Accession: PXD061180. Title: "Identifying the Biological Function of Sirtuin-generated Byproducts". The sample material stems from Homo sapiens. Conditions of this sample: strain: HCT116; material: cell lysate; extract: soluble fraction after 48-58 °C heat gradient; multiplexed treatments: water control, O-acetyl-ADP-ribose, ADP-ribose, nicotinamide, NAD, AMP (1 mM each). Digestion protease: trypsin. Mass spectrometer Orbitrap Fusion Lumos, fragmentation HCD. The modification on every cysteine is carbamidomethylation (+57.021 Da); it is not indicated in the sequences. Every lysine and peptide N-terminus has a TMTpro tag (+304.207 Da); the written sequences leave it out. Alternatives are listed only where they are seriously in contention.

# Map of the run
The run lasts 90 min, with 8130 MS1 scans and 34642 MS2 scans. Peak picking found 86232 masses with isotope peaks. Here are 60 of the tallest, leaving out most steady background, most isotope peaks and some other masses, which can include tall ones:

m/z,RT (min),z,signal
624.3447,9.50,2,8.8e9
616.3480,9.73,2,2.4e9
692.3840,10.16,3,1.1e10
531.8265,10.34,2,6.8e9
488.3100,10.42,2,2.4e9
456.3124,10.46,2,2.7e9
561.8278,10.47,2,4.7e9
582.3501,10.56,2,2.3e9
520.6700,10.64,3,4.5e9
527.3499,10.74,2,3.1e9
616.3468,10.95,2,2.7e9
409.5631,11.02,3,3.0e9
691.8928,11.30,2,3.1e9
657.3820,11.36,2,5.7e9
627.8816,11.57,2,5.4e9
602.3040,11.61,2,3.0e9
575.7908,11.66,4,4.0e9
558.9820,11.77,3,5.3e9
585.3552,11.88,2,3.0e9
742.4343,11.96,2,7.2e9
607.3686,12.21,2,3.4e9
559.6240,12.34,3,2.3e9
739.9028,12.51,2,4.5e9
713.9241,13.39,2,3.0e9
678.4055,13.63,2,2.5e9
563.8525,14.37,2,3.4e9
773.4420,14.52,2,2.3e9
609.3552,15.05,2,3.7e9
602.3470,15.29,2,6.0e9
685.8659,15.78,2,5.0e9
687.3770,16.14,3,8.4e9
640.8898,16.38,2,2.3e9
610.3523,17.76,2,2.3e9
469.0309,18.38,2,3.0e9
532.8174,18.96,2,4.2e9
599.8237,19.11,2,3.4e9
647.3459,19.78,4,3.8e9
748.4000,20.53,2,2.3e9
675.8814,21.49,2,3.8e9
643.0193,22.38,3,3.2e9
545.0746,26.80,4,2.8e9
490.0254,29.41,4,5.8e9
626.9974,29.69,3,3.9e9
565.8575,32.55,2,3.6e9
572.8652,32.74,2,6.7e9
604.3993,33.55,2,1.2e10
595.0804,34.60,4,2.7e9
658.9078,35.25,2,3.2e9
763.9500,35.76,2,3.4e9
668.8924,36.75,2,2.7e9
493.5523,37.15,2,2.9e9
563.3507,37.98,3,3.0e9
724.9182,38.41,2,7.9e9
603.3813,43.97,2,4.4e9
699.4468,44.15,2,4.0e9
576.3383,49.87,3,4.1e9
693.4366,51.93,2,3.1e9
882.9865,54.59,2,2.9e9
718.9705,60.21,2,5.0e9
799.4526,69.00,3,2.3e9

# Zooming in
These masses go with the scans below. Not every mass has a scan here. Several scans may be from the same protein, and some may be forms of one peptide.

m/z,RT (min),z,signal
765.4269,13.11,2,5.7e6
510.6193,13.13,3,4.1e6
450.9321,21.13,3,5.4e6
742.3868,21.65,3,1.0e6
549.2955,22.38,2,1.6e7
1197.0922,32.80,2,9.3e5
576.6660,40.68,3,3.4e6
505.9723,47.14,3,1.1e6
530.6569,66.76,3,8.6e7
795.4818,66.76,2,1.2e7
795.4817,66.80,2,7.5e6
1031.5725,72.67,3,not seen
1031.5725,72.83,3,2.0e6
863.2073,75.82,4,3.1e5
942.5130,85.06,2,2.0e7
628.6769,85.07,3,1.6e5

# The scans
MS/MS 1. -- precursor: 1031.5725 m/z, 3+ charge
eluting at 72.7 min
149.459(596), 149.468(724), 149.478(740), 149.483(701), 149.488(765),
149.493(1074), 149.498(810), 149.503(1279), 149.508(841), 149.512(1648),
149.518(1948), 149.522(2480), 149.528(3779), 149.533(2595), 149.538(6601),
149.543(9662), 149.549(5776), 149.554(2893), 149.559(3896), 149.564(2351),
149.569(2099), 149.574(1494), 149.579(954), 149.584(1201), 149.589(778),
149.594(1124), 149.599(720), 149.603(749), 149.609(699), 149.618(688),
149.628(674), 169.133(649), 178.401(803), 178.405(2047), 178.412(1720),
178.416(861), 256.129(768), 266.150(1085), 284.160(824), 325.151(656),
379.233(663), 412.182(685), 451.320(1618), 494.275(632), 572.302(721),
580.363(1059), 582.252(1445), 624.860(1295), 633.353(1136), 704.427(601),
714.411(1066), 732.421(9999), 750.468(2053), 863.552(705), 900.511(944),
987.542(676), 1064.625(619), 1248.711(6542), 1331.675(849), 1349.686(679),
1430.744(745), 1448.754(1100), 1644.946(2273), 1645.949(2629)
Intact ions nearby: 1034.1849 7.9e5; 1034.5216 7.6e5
Ranking:
  PGSSVPASSSSTVPVSLPSGGSLGLEK [0.90]
Protein: Nuclear pore complex protein Nup153 (NUP153, P49790)
Labelled peaks:
149.459(596) <unknown>, 149.468(724) <unknown>, 149.478(740) <unknown>, 149.483(701) <unknown>, 149.488(765) <unknown>,
149.493(1074) <unknown>, 149.498(810) <unknown>, 149.503(1279) <unknown>, 149.508(841) <unknown>, 149.512(1648) <unknown>,
149.518(1948) <unknown>, 149.522(2480) <unknown>, 149.528(3779) <unknown>, 149.533(2595) <unknown>, 149.538(6601) <unknown>,
149.543(9662) <unknown>, 149.549(5776) <unknown>, 149.554(2893) <unknown>, 149.559(3896) <unknown>, 149.564(2351) <unknown>,
149.569(2099) <unknown>, 149.574(1494) <unknown>, 149.579(954) <unknown>, 149.584(1201) <unknown>, 149.589(778) <unknown>,
149.594(1124) <unknown>, 149.599(720) <unknown>, 149.603(749) <unknown>, 149.609(699) <unknown>, 149.618(688) <unknown>,
149.628(674) <unknown>, 169.133(649) <unknown>, 178.401(803) <unknown>, 178.405(2047) <unknown>, 178.412(1720) <unknown>,
178.416(861) <unknown>, 256.129(768) <int PAS>, 266.150(1085) <int SVP-H2O>, 284.160(824) <int SVP>, 325.151(656) <unknown>,
379.233(663) <unknown>, 412.182(685) <unknown>, 451.320(1618) <y1+>, 494.275(632) <unknown>, 572.302(721) <unknown>,
580.363(1059) <y2+>, 582.252(1445) <unknown>, 624.860(1295) <y10++>, 633.353(1136) <b4+>, 704.427(601) <a5+>,
714.411(1066) <b5-H2O+>, 732.421(9999) <b5+>, 750.468(2053) <y4+>, 863.552(705) <y5+>, 900.511(944) <b7+>,
987.542(676) <b8+>, 1064.625(619) <y8+>, 1248.711(6542) <y10+>, 1331.675(849) <b12-H2O+>, 1349.686(679) <b12+>,
1430.744(745) <b13-H2O+>, 1448.754(1100) <b13+>, 1644.946(2273) <y14+>, 1645.949(2629) <y14+ 13C>

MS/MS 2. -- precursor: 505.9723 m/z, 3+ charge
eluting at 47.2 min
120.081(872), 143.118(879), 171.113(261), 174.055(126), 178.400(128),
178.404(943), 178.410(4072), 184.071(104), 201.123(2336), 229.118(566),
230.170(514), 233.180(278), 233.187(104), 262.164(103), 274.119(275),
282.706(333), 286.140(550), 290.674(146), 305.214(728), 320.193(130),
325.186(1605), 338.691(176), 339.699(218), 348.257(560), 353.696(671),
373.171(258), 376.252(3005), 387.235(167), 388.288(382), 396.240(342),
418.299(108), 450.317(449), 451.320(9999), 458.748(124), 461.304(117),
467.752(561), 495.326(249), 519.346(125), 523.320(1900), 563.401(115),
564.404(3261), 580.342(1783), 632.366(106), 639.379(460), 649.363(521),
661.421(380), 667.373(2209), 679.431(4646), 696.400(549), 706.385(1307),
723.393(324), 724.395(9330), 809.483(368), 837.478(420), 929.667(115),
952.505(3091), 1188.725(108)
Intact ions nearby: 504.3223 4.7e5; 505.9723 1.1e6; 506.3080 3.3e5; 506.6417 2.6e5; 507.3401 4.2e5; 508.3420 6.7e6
Ranking:
  AFGSGIDIK [0.99]
Protein: Protein PRRC2C (PRRC2C, Q9Y520)
Labelled peaks:
120.081(872) <immonium F>, 143.118(879) <int GI-CO>, 171.113(261) <int GI>, 174.055(126) <unknown>, 178.400(128) <unknown>,
178.404(943) <unknown>, 178.410(4072) <unknown>, 184.071(104) <unknown>, 201.123(2336) <int ID-CO>, 229.118(566) <int ID>,
230.170(514) <unknown>, 233.180(278) <unknown>, 233.187(104) <unknown>, 262.164(103) <unknown>, 274.119(275) <unknown>,
282.706(333) <y2++>, 286.140(550) <int GID>, 290.674(146) <unknown>, 305.214(728) <tag ion>, 320.193(130) <unknown>,
325.186(1605) <unknown>, 338.691(176) <unknown>, 339.699(218) <unknown>, 348.257(560) <a1+>, 353.696(671) <unknown>,
373.171(258) <int SGID>, 376.252(3005) <b1+>, 387.235(167) <unknown>, 388.288(382) <unknown>, 396.240(342) <unknown>,
418.299(108) <unknown>, 450.317(449) <unknown>, 451.320(9999) <y1+>, 458.748(124) <unknown>, 461.304(117) <unknown>,
467.752(561) <unknown>, 495.326(249) <a2+>, 519.346(125) <unknown>, 523.320(1900) <b2+>, 563.401(115) <unknown>,
564.404(3261) <y2+>, 580.342(1783) <b3+>, 632.366(106) <unknown>, 639.379(460) <a4+>, 649.363(521) <b4-H2O+>,
661.421(380) <y3-H2O+>, 667.373(2209) <b4+>, 679.431(4646) <y3+>, 696.400(549) <a5+>, 706.385(1307) <b5-H2O+>,
723.393(324) <unknown>, 724.395(9330) <b5+>, 809.483(368) <a6+>, 837.478(420) <b6+>, 929.667(115) <unknown>,
952.505(3091) <b7+>, 1188.725(108) <unknown>

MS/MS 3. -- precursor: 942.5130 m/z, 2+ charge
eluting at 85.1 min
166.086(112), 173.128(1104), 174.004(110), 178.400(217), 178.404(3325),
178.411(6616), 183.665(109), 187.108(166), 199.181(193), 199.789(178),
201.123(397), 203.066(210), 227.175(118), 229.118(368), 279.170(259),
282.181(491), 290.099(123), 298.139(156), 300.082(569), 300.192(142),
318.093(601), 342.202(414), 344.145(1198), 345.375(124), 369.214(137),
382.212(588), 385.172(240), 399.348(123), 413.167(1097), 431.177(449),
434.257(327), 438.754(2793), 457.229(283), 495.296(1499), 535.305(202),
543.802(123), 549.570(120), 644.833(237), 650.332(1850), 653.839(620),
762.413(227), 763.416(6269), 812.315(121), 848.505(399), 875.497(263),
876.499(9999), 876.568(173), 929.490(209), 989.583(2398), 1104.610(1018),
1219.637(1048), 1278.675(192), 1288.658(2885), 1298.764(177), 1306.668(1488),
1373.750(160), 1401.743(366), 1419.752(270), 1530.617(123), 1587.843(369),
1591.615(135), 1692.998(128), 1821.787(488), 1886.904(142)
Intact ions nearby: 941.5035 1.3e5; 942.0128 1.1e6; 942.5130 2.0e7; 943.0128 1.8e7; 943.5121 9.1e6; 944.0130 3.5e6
Ranking:
  ETDLLLDDSLVSIF [0.99]
Protein: Peroxiredoxin-5, mitochondrial (PRDX5, P30044)
Labelled peaks:
166.086(112) <y1+>, 173.128(1104) <int SL-CO>, 174.004(110) <unknown>, 178.400(217) <unknown>, 178.404(3325) <unknown>,
178.411(6616) <unknown>, 183.665(109) <unknown>, 187.108(166) <int VS>, 199.181(193) <int LL-CO>, 199.789(178) <unknown>,
201.123(397) <int SL>, 203.066(210) <int DS>, 227.175(118) <int LL>, 229.118(368) <int DL>, 279.170(259) <y2+>,
282.181(491) <int SLV-H2O>, 290.099(123) <unknown>, 298.139(156) <unknown>, 300.082(569) <int DDS-H2O>, 300.192(142) <int SLV>,
318.093(601) <int DDS>, 342.202(414) <int DLL>, 344.145(1198) <int LDD>, 345.375(124) <unknown>, 369.214(137) <unknown>,
382.212(588) <unknown>, 385.172(240) <unknown>, 399.348(123) <unknown>, 413.167(1097) <unknown>, 431.177(449) <int LDDS>,
434.257(327) <b1+>, 438.754(2793) <unknown>, 457.229(283) <int LLDD>, 495.296(1499) <unknown>, 535.305(202) <b2+>,
543.802(123) <unknown>, 549.570(120) <unknown>, 644.833(237) <unknown>, 650.332(1850) <b3+>, 653.839(620) <unknown>,
762.413(227) <unknown>, 763.416(6269) <b4+>, 812.315(121) <unknown>, 848.505(399) <a5+>, 875.497(263) <unknown>,
876.499(9999) <b5+>, 876.568(173) <unknown>, 929.490(209) <unknown>, 989.583(2398) <b6+>, 1104.610(1018) <b7+>,
1219.637(1048) <b8+>, 1278.675(192) <a9+>, 1288.658(2885) <b9-H2O+>, 1298.764(177) <unknown>, 1306.668(1488) <b9+>,
1373.750(160) <unknown>, 1401.743(366) <b10-H2O+>, 1419.752(270) <b10+>, 1530.617(123) <unknown>, 1587.843(369) <b12-H2O+>,
1591.615(135) <unknown>, 1692.998(128) <unknown>, 1821.787(488) <unknown>, 1886.904(142) <unknown>

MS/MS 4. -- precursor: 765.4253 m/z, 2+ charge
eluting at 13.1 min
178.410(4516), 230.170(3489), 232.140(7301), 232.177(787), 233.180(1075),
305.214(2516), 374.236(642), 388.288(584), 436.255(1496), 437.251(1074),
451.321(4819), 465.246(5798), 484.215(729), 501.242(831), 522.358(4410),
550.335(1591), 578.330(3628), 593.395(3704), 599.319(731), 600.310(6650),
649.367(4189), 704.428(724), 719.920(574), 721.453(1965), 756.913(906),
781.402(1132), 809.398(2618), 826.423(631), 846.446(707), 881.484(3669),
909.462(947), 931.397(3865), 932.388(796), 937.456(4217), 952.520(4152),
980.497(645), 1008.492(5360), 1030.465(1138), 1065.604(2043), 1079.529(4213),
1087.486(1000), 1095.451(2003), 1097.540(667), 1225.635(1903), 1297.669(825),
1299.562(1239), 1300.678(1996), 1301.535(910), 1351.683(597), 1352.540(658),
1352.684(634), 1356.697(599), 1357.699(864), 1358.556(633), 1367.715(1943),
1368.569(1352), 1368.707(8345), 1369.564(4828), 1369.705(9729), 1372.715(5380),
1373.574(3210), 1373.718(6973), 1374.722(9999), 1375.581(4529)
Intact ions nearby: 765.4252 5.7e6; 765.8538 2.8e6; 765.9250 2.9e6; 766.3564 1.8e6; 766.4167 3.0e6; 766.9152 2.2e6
Ranking:
  CIACQAAK [0.99]
Protein: Nuclear pore complex protein Nup153 (NUP153, P49790)
Labelled peaks:
178.410(4516) <unknown>, 230.170(3489) <unknown>, 232.140(7301) <unknown>, 232.177(787) <unknown>, 233.180(1075) <unknown>,
305.214(2516) <tag ion>, 374.236(642) <unknown>, 388.288(584) <unknown>, 436.255(1496) <unknown>, 437.251(1074) <a1+>,
451.321(4819) <y1+>, 465.246(5798) <b1+>, 484.215(729) <unknown>, 501.242(831) <unknown>, 522.358(4410) <y2+>,
550.335(1591) <a2+>, 578.330(3628) <b2+>, 593.395(3704) <y3+>, 599.319(731) <unknown>, 600.310(6650) <unknown>,
649.367(4189) <b3+>, 704.428(724) <y4-NH3+>, 719.920(574) <unknown>, 721.453(1965) <y4+>, 756.913(906) <precursor-NH3++>,
781.402(1132) <a4+>, 809.398(2618) <b4+>, 826.423(631) <unknown>, 846.446(707) <unknown>, 881.484(3669) <y5+>,
909.462(947) <a5+>, 931.397(3865) <unknown>, 932.388(796) <unknown>, 937.456(4217) <b5+>, 952.520(4152) <y6+>,
980.497(645) <a6+>, 1008.492(5360) <b6+>, 1030.465(1138) <unknown>, 1065.604(2043) <y7+>, 1079.529(4213) <b7+>,
1087.486(1000) <unknown>, 1095.451(2003) <unknown>, 1097.540(667) <unknown>, 1225.635(1903) <unknown>, 1297.669(825) <unknown>,
1299.562(1239) <unknown>, 1300.678(1996) <unknown>, 1301.535(910) <unknown>, 1351.683(597) <unknown>, 1352.540(658) <unknown>,
1352.684(634) <unknown>, 1356.697(599) <unknown>, 1357.699(864) <unknown>, 1358.556(633) <unknown>, 1367.715(1943) <unknown>,
1368.569(1352) <unknown>, 1368.707(8345) <unknown>, 1369.564(4828) <unknown>, 1369.705(9729) <unknown>, 1372.715(5380) <unknown>,
1373.574(3210) <unknown>, 1373.718(6973) <unknown>, 1374.722(9999) <unknown>, 1375.581(4529) <unknown>

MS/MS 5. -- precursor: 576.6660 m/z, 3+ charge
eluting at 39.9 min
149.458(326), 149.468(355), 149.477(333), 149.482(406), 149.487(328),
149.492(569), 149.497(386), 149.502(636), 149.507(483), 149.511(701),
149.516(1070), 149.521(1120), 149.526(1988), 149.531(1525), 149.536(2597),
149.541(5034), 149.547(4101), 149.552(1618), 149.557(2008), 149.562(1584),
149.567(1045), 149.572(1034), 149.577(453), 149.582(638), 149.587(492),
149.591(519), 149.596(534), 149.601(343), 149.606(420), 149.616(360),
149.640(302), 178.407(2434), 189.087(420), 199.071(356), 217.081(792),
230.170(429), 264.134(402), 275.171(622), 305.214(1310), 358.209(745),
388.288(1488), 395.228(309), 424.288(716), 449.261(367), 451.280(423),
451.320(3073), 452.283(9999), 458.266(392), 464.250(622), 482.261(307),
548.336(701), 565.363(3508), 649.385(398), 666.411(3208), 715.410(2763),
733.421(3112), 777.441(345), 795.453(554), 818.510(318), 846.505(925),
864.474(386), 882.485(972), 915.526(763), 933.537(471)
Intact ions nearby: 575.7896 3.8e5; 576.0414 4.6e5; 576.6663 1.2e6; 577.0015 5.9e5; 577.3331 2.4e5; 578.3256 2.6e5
Ranking:
  FPPSLSETNK [0.99]
Protein: Protein PRRC2C (PRRC2C, Q9Y520)
Labelled peaks:
149.458(326) <unknown>, 149.468(355) <unknown>, 149.477(333) <unknown>, 149.482(406) <unknown>, 149.487(328) <unknown>,
149.492(569) <unknown>, 149.497(386) <unknown>, 149.502(636) <unknown>, 149.507(483) <unknown>, 149.511(701) <unknown>,
149.516(1070) <unknown>, 149.521(1120) <unknown>, 149.526(1988) <unknown>, 149.531(1525) <unknown>, 149.536(2597) <unknown>,
149.541(5034) <unknown>, 149.547(4101) <unknown>, 149.552(1618) <unknown>, 149.557(2008) <unknown>, 149.562(1584) <unknown>,
149.567(1045) <unknown>, 149.572(1034) <unknown>, 149.577(453) <unknown>, 149.582(638) <unknown>, 149.587(492) <unknown>,
149.591(519) <unknown>, 149.596(534) <unknown>, 149.601(343) <unknown>, 149.606(420) <unknown>, 149.616(360) <unknown>,
149.640(302) <unknown>, 178.407(2434) <unknown>, 189.087(420) <int SE-CO>, 199.071(356) <int SE-H2O>, 217.081(792) <int SE>,
230.170(429) <unknown>, 264.134(402) <unknown>, 275.171(622) <unknown>, 305.214(1310) <tag ion>, 358.209(745) <unknown>,
388.288(1488) <unknown>, 395.228(309) <int PPSL>, 424.288(716) <a1+>, 449.261(367) <unknown>, 451.280(423) <unknown>,
451.320(3073) <y1+>, 452.283(9999) <b1+>, 458.266(392) <unknown>, 464.250(622) <unknown>, 482.261(307) <int PPSLS>,
548.336(701) <y2-NH3+>, 565.363(3508) <y2+>, 649.385(398) <y3-NH3+>, 666.411(3208) <y3+>, 715.410(2763) <b4-H2O+>,
733.421(3112) <b4+>, 777.441(345) <y4-H2O+>, 795.453(554) <y4+>, 818.510(318) <a5+>, 846.505(925) <b5+>,
864.474(386) <y5-H2O+>, 882.485(972) <y5+>, 915.526(763) <b6-H2O+>, 933.537(471) <b6+>

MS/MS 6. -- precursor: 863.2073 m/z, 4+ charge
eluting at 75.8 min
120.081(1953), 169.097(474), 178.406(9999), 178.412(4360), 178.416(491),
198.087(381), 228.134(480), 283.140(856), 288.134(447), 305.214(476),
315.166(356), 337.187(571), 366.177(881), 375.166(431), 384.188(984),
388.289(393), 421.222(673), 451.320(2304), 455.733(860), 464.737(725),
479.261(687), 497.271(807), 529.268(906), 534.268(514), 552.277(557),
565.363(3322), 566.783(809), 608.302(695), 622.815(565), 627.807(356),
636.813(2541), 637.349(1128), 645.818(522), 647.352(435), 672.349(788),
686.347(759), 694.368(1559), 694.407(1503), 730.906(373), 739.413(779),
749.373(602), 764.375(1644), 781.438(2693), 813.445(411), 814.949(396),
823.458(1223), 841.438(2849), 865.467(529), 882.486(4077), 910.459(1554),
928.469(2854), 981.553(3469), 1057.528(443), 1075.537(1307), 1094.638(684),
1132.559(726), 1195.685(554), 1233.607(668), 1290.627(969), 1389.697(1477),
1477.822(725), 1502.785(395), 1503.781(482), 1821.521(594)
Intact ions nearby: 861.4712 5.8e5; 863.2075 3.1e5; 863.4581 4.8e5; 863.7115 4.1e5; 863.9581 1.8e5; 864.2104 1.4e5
Ranking:
  SSSAGFSFGTGVINSTPAPANTIVTSENK [0.99]
Protein: Nuclear pore complex protein Nup153 (NUP153, P49790)
Labelled peaks:
120.081(1953) <immonium F>, 169.097(474) <int PA>, 178.406(9999) <unknown>, 178.412(4360) <unknown>, 178.416(491) <unknown>,
198.087(381) <unknown>, 228.134(480) <int IN>, 283.140(856) <int PAN>, 288.134(447) <unknown>, 305.214(476) <tag ion>,
315.166(356) <int INS>, 337.187(571) <int PAPA>, 366.177(881) <unknown>, 375.166(431) <unknown>, 384.188(984) <int PANT>,
388.289(393) <unknown>, 421.222(673) <unknown>, 451.320(2304) <y1+>, 455.733(860) <unknown>, 464.737(725) <unknown>,
479.261(687) <unknown>, 497.271(807) <int PANTI>, 529.268(906) <unknown>, 534.268(514) <unknown>, 552.277(557) <int PAPANT>,
565.363(3322) <y2+>, 566.783(809) <unknown>, 608.302(695) <unknown>, 622.815(565) <unknown>, 627.807(356) <unknown>,
636.813(2541) <unknown>, 637.349(1128) <b4+>, 645.818(522) <unknown>, 647.352(435) <unknown>, 672.349(788) <unknown>,
686.347(759) <unknown>, 694.368(1559) <b5+>, 694.407(1503) <y3+>, 730.906(373) <y11-NH3++>, 739.413(779) <y11++>,
749.373(602) <unknown>, 764.375(1644) <unknown>, 781.438(2693) <y4+>, 813.445(411) <a6+>, 814.949(396) <y13-NH3++>,
823.458(1223) <y13++>, 841.438(2849) <b6+>, 865.467(529) <unknown>, 882.486(4077) <y5+>, 910.459(1554) <b7-H2O+>,
928.469(2854) <b7+>, 981.553(3469) <y6+>, 1057.528(443) <b8-H2O+>, 1075.537(1307) <b8+>, 1094.638(684) <y7+>,
1132.559(726) <b9+>, 1195.685(554) <y8+>, 1233.607(668) <b10+>, 1290.627(969) <b11+>, 1389.697(1477) <b12+>,
1477.822(725) <y11+>, 1502.785(395) <b13+>, 1503.781(482) <b13+ 13C>, 1821.521(594) <unknown>

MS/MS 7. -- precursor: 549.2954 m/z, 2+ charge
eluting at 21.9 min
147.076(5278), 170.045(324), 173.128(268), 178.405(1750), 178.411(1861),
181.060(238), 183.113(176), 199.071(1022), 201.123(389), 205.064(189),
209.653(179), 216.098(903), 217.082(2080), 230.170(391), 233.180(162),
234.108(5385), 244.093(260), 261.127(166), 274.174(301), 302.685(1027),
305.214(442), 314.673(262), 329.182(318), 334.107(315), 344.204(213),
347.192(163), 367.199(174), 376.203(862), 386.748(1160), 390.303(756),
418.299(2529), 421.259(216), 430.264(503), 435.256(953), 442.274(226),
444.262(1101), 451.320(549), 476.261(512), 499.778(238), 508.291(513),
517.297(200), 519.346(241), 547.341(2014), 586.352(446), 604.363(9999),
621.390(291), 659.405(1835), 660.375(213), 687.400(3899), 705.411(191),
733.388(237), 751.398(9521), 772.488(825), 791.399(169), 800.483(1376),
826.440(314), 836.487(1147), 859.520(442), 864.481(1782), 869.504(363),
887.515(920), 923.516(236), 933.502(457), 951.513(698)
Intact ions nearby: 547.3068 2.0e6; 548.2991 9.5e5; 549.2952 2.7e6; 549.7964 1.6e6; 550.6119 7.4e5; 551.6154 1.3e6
Ranking:
  LEGM[+15.9949]LSQ [0.95]
Protein: Methylosome subunit pICln (CLNS1A, P54105) (or a close relative)
Labelled peaks:
147.076(5278) <y1+>, 170.045(324) <unknown>, 173.128(268) <int LS-CO>, 178.405(1750) <unknown>, 178.411(1861) <unknown>,
181.060(238) <unknown>, 183.113(176) <int LS-H2O>, 199.071(1022) <unknown>, 201.123(389) <int LS>, 205.064(189) <int GM[+15.9949]>,
209.653(179) <unknown>, 216.098(903) <y2-H2O+>, 217.082(2080) <y2-NH3+>, 230.170(391) <unknown>, 233.180(162) <unknown>,
234.108(5385) <y2+>, 244.093(260) <unknown>, 261.127(166) <int M[+15.9949]L>, 274.174(301) <unknown>, 302.685(1027) <unknown>,
305.214(442) <tag ion>, 314.673(262) <unknown>, 329.182(318) <y3-H2O+>, 334.107(315) <int EGM[+15.9949]>, 344.204(213) <unknown>,
347.192(163) <y3+>, 367.199(174) <unknown>, 376.203(862) <unknown>, 386.748(1160) <unknown>, 390.303(756) <a1+>,
418.299(2529) <b1+>, 421.259(216) <unknown>, 430.264(503) <unknown>, 435.256(953) <unknown>, 442.274(226) <unknown>,
444.262(1101) <unknown>, 451.320(549) <unknown>, 476.261(512) <unknown>, 499.778(238) <unknown>, 508.291(513) <unknown>,
517.297(200) <precursor-CH4SO++>, 519.346(241) <a2+>, 547.341(2014) <b2+>, 586.352(446) <b3-H2O+>, 604.363(9999) <b3+>,
621.390(291) <unknown>, 659.405(1835) <unknown>, 660.375(213) <unknown>, 687.400(3899) <b4-CH4SO+>, 705.411(191) <unknown>,
733.388(237) <b4-H2O+>, 751.398(9521) <b4+>, 772.488(825) <unknown>, 791.399(169) <unknown>, 800.483(1376) <b5-CH4SO+>,
826.440(314) <unknown>, 836.487(1147) <a5+>, 859.520(442) <unknown>, 864.481(1782) <b5+>, 869.504(363) <unknown>,
887.515(920) <b6-CH4SO+>, 923.516(236) <a6+>, 933.502(457) <b6-H2O+>, 951.513(698) <b6+>

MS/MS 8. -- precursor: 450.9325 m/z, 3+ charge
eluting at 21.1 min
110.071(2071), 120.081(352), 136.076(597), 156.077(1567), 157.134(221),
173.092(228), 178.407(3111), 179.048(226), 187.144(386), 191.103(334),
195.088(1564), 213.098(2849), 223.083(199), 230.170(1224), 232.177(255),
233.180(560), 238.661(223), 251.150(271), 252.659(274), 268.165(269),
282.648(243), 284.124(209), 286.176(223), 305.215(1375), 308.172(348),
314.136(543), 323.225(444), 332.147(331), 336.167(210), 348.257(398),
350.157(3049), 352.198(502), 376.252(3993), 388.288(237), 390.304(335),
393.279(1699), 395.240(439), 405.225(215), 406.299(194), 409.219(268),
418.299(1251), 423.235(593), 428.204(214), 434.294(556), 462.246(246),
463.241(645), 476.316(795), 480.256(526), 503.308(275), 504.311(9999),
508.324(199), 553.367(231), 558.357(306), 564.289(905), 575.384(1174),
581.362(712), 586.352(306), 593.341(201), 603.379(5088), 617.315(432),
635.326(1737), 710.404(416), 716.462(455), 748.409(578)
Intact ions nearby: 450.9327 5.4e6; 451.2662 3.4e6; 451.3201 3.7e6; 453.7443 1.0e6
Ranking:
  AQVLATIHGH [0.99]
Protein: Proline and serine-rich protein 2 (PROSER2, Q86WR7)
Labelled peaks:
110.071(2071) <immonium H>, 120.081(352) <unknown>, 136.076(597) <unknown>, 156.077(1567) <y1+>, 157.134(221) <unknown>,
173.092(228) <int AT>, 178.407(3111) <unknown>, 179.048(226) <unknown>, 187.144(386) <unknown>, 191.103(334) <unknown>,
195.088(1564) <y2-H2O+>, 213.098(2849) <y2+>, 223.083(199) <unknown>, 230.170(1224) <unknown>, 232.177(255) <unknown>,
233.180(560) <unknown>, 238.661(223) <unknown>, 251.150(271) <int IH>, 252.659(274) <unknown>, 268.165(269) <int LAT-H2O>,
282.648(243) <y5++>, 284.124(209) <unknown>, 286.176(223) <int LAT>, 305.215(1375) <tag ion>, 308.172(348) <int IHG>,
314.136(543) <unknown>, 323.225(444) <unknown>, 332.147(331) <y3-H2O+>, 336.167(210) <unknown>, 348.257(398) <a1+>,
350.157(3049) <y3+>, 352.198(502) <int TIH>, 376.252(3993) <b1+>, 388.288(237) <unknown>, 390.304(335) <unknown>,
393.279(1699) <unknown>, 395.240(439) <unknown>, 405.225(215) <unknown>, 406.299(194) <unknown>, 409.219(268) <int TIHG>,
418.299(1251) <unknown>, 423.235(593) <int ATIH>, 428.204(214) <unknown>, 434.294(556) <unknown>, 462.246(246) <unknown>,
463.241(645) <y4+>, 476.316(795) <a2+>, 480.256(526) <unknown>, 503.308(275) <unknown>, 504.311(9999) <b2+>,
508.324(199) <unknown>, 553.367(231) <unknown>, 558.357(306) <unknown>, 564.289(905) <y5+>, 575.384(1174) <a3+>,
581.362(712) <unknown>, 586.352(306) <b3-NH3+>, 593.341(201) <unknown>, 603.379(5088) <b3+>, 617.315(432) <y6-H2O+>,
635.326(1737) <y6+>, 710.404(416) <unknown>, 716.462(455) <b4+>, 748.409(578) <y7+>

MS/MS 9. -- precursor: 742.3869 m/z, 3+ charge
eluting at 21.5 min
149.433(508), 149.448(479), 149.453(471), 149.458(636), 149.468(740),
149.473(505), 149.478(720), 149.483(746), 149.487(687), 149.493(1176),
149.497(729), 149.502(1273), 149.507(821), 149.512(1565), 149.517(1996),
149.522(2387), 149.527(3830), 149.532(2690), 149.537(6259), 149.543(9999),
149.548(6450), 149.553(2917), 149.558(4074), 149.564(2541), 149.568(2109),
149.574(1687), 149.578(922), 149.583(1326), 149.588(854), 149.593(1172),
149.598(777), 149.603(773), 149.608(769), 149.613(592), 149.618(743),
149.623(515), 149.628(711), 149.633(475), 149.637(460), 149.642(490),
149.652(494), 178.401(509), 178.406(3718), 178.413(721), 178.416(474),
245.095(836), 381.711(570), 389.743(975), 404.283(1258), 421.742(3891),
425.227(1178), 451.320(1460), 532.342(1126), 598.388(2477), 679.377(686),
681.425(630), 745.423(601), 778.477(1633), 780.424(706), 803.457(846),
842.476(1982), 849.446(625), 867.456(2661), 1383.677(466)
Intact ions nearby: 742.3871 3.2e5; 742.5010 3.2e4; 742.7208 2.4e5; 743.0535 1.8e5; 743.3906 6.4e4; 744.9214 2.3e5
Ranking:
  VQM[+15.9949]TSPSSTGSPM[+15.9949]FK [0.99]
Protein: Nuclear pore complex protein Nup153 (NUP153, P49790)
Labelled peaks:
149.433(508) <unknown>, 149.448(479) <unknown>, 149.453(471) <unknown>, 149.458(636) <unknown>, 149.468(740) <unknown>,
149.473(505) <unknown>, 149.478(720) <unknown>, 149.483(746) <unknown>, 149.487(687) <unknown>, 149.493(1176) <unknown>,
149.497(729) <unknown>, 149.502(1273) <unknown>, 149.507(821) <unknown>, 149.512(1565) <unknown>, 149.517(1996) <unknown>,
149.522(2387) <unknown>, 149.527(3830) <unknown>, 149.532(2690) <unknown>, 149.537(6259) <unknown>, 149.543(9999) <unknown>,
149.548(6450) <unknown>, 149.553(2917) <unknown>, 149.558(4074) <unknown>, 149.564(2541) <unknown>, 149.568(2109) <unknown>,
149.574(1687) <unknown>, 149.578(922) <unknown>, 149.583(1326) <unknown>, 149.588(854) <unknown>, 149.593(1172) <unknown>,
149.598(777) <unknown>, 149.603(773) <unknown>, 149.608(769) <unknown>, 149.613(592) <unknown>, 149.618(743) <unknown>,
149.623(515) <unknown>, 149.628(711) <unknown>, 149.633(475) <unknown>, 149.637(460) <unknown>, 149.642(490) <unknown>,
149.652(494) <unknown>, 178.401(509) <unknown>, 178.406(3718) <unknown>, 178.413(721) <unknown>, 178.416(474) <unknown>,
245.095(836) <unknown>, 381.711(570) <unknown>, 389.743(975) <y4-CH4SO++>, 404.283(1258) <b1+>, 421.742(3891) <y4++>,
425.227(1178) <unknown>, 451.320(1460) <y1+>, 532.342(1126) <b2+>, 598.388(2477) <y2+>, 679.377(686) <b3+>,
681.425(630) <y3-CH4SO+>, 745.423(601) <y3+>, 778.477(1633) <y4-CH4SO+>, 780.424(706) <b4+>, 803.457(846) <b5-CH4SO+>,
842.476(1982) <y4+>, 849.446(625) <b5-H2O+>, 867.456(2661) <b5+>, 1383.677(466) <b11+>

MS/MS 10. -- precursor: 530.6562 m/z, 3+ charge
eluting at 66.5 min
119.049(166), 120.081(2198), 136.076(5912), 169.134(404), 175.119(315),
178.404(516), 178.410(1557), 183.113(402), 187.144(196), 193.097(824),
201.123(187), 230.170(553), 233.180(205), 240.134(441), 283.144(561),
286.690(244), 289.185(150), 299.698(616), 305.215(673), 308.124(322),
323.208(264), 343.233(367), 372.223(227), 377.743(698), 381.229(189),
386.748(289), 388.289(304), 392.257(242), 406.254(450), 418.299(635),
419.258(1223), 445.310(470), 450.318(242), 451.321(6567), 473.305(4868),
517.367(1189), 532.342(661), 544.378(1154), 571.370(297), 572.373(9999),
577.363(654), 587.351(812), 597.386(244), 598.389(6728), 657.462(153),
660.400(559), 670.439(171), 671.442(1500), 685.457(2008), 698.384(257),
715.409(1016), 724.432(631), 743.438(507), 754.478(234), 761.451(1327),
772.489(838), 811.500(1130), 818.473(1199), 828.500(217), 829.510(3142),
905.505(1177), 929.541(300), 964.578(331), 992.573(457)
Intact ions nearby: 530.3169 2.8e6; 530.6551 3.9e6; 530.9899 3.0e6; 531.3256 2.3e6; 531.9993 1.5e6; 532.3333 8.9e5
Ranking:
  PAVLSGYFK [0.99]
Protein: Protein PRRC2C (PRRC2C, Q9Y520)
Labelled peaks:
119.049(166) <unknown>, 120.081(2198) <immonium F>, 136.076(5912) <immonium Y>, 169.134(404) <unknown>, 175.119(315) <unknown>,
178.404(516) <unknown>, 178.410(1557) <unknown>, 183.113(402) <int LS-H2O>, 187.144(196) <unknown>, 193.097(824) <unknown>,
201.123(187) <int LS>, 230.170(553) <unknown>, 233.180(205) <unknown>, 240.134(441) <unknown>, 283.144(561) <unknown>,
286.690(244) <unknown>, 289.185(150) <unknown>, 299.698(616) <y2++>, 305.215(673) <tag ion>, 308.124(322) <int SGY>,
323.208(264) <unknown>, 343.233(367) <unknown>, 372.223(227) <unknown>, 377.743(698) <unknown>, 381.229(189) <y3++>,
386.748(289) <unknown>, 388.289(304) <unknown>, 392.257(242) <unknown>, 406.254(450) <unknown>, 418.299(635) <unknown>,
419.258(1223) <unknown>, 445.310(470) <a2+>, 450.318(242) <unknown>, 451.321(6567) <y1+>, 473.305(4868) <b2+>,
517.367(1189) <unknown>, 532.342(661) <unknown>, 544.378(1154) <a3+>, 571.370(297) <unknown>, 572.373(9999) <b3+>,
577.363(654) <unknown>, 587.351(812) <unknown>, 597.386(244) <unknown>, 598.389(6728) <y2+>, 657.462(153) <a4+>,
660.400(559) <unknown>, 670.439(171) <unknown>, 671.442(1500) <unknown>, 685.457(2008) <b4+>, 698.384(257) <unknown>,
715.409(1016) <unknown>, 724.432(631) <unknown>, 743.438(507) <y3-H2O+>, 754.478(234) <b5-H2O+>, 761.451(1327) <y3+>,
772.489(838) <b5+>, 811.500(1130) <b6-H2O+>, 818.473(1199) <y4+>, 828.500(217) <unknown>, 829.510(3142) <b6+>,
905.505(1177) <y5+>, 929.541(300) <unknown>, 964.578(331) <a7+>, 992.573(457) <b7+>

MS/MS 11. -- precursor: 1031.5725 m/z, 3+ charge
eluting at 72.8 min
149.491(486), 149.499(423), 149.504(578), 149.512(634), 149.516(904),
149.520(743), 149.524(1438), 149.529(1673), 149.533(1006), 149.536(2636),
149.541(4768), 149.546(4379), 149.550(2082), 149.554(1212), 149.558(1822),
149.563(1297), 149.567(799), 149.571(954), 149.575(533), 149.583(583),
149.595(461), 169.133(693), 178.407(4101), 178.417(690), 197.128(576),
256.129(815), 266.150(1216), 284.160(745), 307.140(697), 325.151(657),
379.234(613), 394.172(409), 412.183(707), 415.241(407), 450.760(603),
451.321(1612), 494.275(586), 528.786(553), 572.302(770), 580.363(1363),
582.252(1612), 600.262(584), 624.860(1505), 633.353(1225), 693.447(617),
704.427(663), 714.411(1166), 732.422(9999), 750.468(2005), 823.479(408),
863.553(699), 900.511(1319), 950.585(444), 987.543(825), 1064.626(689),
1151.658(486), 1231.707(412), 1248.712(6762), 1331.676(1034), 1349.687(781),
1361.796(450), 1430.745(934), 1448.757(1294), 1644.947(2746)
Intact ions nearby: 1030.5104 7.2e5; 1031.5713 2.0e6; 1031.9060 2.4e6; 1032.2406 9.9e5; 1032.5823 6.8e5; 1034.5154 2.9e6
The same precursor as scan 1 and at about the same time. Shared peaks include scan 1's y1+, y2+, y4+, y5+, y8+, y10+, y10++ and y14+.
Ranking:
  PGSSVPASSSSTVPVSLPSGGSLGLEK [0.99]
Protein: Nuclear pore complex protein Nup153 (NUP153, P49790)
Labelled peaks:
149.491(486) <unknown>, 149.499(423) <unknown>, 149.504(578) <unknown>, 149.512(634) <unknown>, 149.516(904) <unknown>,
149.520(743) <unknown>, 149.524(1438) <unknown>, 149.529(1673) <unknown>, 149.533(1006) <unknown>, 149.536(2636) <unknown>,
149.541(4768) <unknown>, 149.546(4379) <unknown>, 149.550(2082) <unknown>, 149.554(1212) <unknown>, 149.558(1822) <unknown>,
149.563(1297) <unknown>, 149.567(799) <unknown>, 149.571(954) <unknown>, 149.575(533) <unknown>, 149.583(583) <unknown>,
149.595(461) <unknown>, 169.133(693) <int VP-CO>, 178.407(4101) <unknown>, 178.417(690) <unknown>, 197.128(576) <int VP>,
256.129(815) <int PAS>, 266.150(1216) <int SVP-H2O>, 284.160(745) <int SVP>, 307.140(697) <unknown>, 325.151(657) <unknown>,
379.234(613) <unknown>, 394.172(409) <unknown>, 412.183(707) <unknown>, 415.241(407) <unknown>, 450.760(603) <unknown>,
451.321(1612) <y1+>, 494.275(586) <unknown>, 528.786(553) <unknown>, 572.302(770) <unknown>, 580.363(1363) <y2+>,
582.252(1612) <unknown>, 600.262(584) <unknown>, 624.860(1505) <y10++>, 633.353(1225) <b4+>, 693.447(617) <y3+>,
704.427(663) <a5+>, 714.411(1166) <b5-H2O+>, 732.422(9999) <b5+>, 750.468(2005) <y4+>, 823.479(408) <unknown>,
863.553(699) <y5+>, 900.511(1319) <b7+>, 950.585(444) <y6+>, 987.543(825) <b8+>, 1064.626(689) <y8+>,
1151.658(486) <y9+>, 1231.707(412) <unknown>, 1248.712(6762) <y10+>, 1331.676(1034) <b12-H2O+>, 1349.687(781) <b12+>,
1361.796(450) <y11+>, 1430.745(934) <b13-H2O+>, 1448.757(1294) <b13+>, 1644.947(2746) <y14+>

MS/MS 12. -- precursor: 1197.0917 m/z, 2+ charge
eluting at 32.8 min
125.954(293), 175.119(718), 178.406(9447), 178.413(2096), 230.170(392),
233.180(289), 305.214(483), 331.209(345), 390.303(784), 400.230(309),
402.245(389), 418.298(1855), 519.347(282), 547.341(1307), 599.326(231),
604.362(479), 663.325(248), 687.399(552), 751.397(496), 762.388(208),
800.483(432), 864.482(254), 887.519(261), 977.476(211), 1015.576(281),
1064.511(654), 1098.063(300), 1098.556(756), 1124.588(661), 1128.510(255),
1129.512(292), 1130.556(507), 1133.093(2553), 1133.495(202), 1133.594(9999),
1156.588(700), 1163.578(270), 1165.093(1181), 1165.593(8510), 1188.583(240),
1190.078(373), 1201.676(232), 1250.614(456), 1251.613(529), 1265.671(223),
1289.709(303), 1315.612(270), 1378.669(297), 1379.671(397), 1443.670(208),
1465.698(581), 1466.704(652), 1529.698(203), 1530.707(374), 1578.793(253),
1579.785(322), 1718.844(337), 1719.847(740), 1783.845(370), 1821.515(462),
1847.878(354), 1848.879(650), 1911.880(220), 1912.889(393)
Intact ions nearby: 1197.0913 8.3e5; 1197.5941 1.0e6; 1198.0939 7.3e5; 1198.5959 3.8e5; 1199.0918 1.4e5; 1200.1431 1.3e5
Against scan 7, the neutral mass is about 1295.59 Da heavier. The peaks in common include that scan's b1+, b2+, b3+, b4+ and b5+. Moved by the same mass: that scan's y2+ to 1529.70 (y14+ here).
Ranking:
  LEGM[+15.9949]LSQSVSSQYNM[+15.9949]AGVR [0.90]
Protein: Methylosome subunit pICln (CLNS1A, P54105)
Labelled peaks:
125.954(293) <unknown>, 175.119(718) <y1+>, 178.406(9447) <unknown>, 178.413(2096) <unknown>, 230.170(392) <unknown>,
233.180(289) <unknown>, 305.214(483) <tag ion>, 331.209(345) <y3+>, 390.303(784) <a1+>, 400.230(309) <unknown>,
402.245(389) <y4+>, 418.298(1855) <b1+>, 519.347(282) <a2+>, 547.341(1307) <b2+>, 599.326(231) <y6-CH4SO+>,
604.362(479) <b3+>, 663.325(248) <y6+>, 687.399(552) <b4-CH4SO+>, 751.397(496) <b4+>, 762.388(208) <y7-CH4SO+>,
800.483(432) <b5-CH4SO+>, 864.482(254) <b5+>, 887.519(261) <b6-CH4SO+>, 977.476(211) <y9-CH4SO+>, 1015.576(281) <b7-CH4SO+>,
1064.511(654) <y10-CH4SO+>, 1098.063(300) <unknown>, 1098.556(756) <unknown>, 1124.588(661) <unknown>, 1128.510(255) <y10+>,
1129.512(292) <y10+ 13C>, 1130.556(507) <unknown>, 1133.093(2553) <unknown>, 1133.495(202) <unknown>, 1133.594(9999) <unknown>,
1156.588(700) <unknown>, 1163.578(270) <y11-CH4SO+>, 1165.093(1181) <precursor-CH4SO++>, 1165.593(8510) <unknown>, 1188.583(240) <precursor-NH3++>,
1190.078(373) <unknown>, 1201.676(232) <b9-CH4SO+>, 1250.614(456) <y12-CH4SO+>, 1251.613(529) <y12-CH4SO+ 13C>, 1265.671(223) <b9+>,
1289.709(303) <unknown>, 1315.612(270) <unknown>, 1378.669(297) <y13-CH4SO+>, 1379.671(397) <y13-CH4SO+ 13C>, 1443.670(208) <unknown>,
1465.698(581) <y14-CH4SO+>, 1466.704(652) <y14-CH4SO+ 13C>, 1529.698(203) <y14+>, 1530.707(374) <y14+ 13C>, 1578.793(253) <y15-CH4SO+>,
1579.785(322) <y15-CH4SO+ 13C>, 1718.844(337) <unknown>, 1719.847(740) <unknown>, 1783.845(370) <unknown>, 1821.515(462) <unknown>,
1847.878(354) <unknown>, 1848.879(650) <unknown>, 1911.880(220) <y18-CH4SO+>, 1912.889(393) <y18-CH4SO+ 13C>

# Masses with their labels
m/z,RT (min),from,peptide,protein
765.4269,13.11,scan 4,CIACQAAK,NUP153
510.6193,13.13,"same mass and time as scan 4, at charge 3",CIACQAAK,NUP153
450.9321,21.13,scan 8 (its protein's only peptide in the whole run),AQVLATIHGH,PROSER2 (rests on one peptide)
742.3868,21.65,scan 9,VQM[+15.9949]TSPSSTGSPM[+15.9949]FK,NUP153
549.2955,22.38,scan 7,LEGM[+15.9949]LSQ,CLNS1A (or a close relative)
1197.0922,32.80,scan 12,LEGM[+15.9949]LSQSVSSQYNM[+15.9949]AGVR,CLNS1A
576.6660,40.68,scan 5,FPPSLSETNK,PRRC2C
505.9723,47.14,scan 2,AFGSGIDIK,PRRC2C
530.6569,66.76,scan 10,PAVLSGYFK,PRRC2C
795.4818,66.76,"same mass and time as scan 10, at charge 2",PAVLSGYFK,PRRC2C
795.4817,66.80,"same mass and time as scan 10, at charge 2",PAVLSGYFK,PRRC2C
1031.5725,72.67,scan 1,PGSSVPASSSSTVPVSLPSGGSLGLEK,NUP153
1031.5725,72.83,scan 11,PGSSVPASSSSTVPVSLPSGGSLGLEK,NUP153
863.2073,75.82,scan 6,SSSAGFSFGTGVINSTPAPANTIVTSENK,NUP153
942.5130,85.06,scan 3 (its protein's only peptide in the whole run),ETDLLLDDSLVSIF,PRDX5 (rests on one peptide)
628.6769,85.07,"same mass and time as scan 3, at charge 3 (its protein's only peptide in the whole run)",ETDLLLDDSLVSIF,PRDX5 (rests on one peptide)

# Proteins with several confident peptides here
- Scans 1, 4, 6, 9 and 11: 4 peptides of Nuclear pore complex protein Nup153 (NUP153, P49790). These scans cover residues 512-526, 678-685, 821-847 and 1017-1045 of its 1475 residues.
- Scans 2, 5 and 10: 3 peptides of Protein PRRC2C (PRRC2C, Q9Y520). These scans cover residues 267-276, 657-665 and 2662-2670 of its 2896 residues.
- Scans 7 and 12: 2 peptides of Methylosome subunit pICln (CLNS1A, P54105). These scans cover residues 188-206 of its 237 residues. 1 of the peptides could also come from a close relative.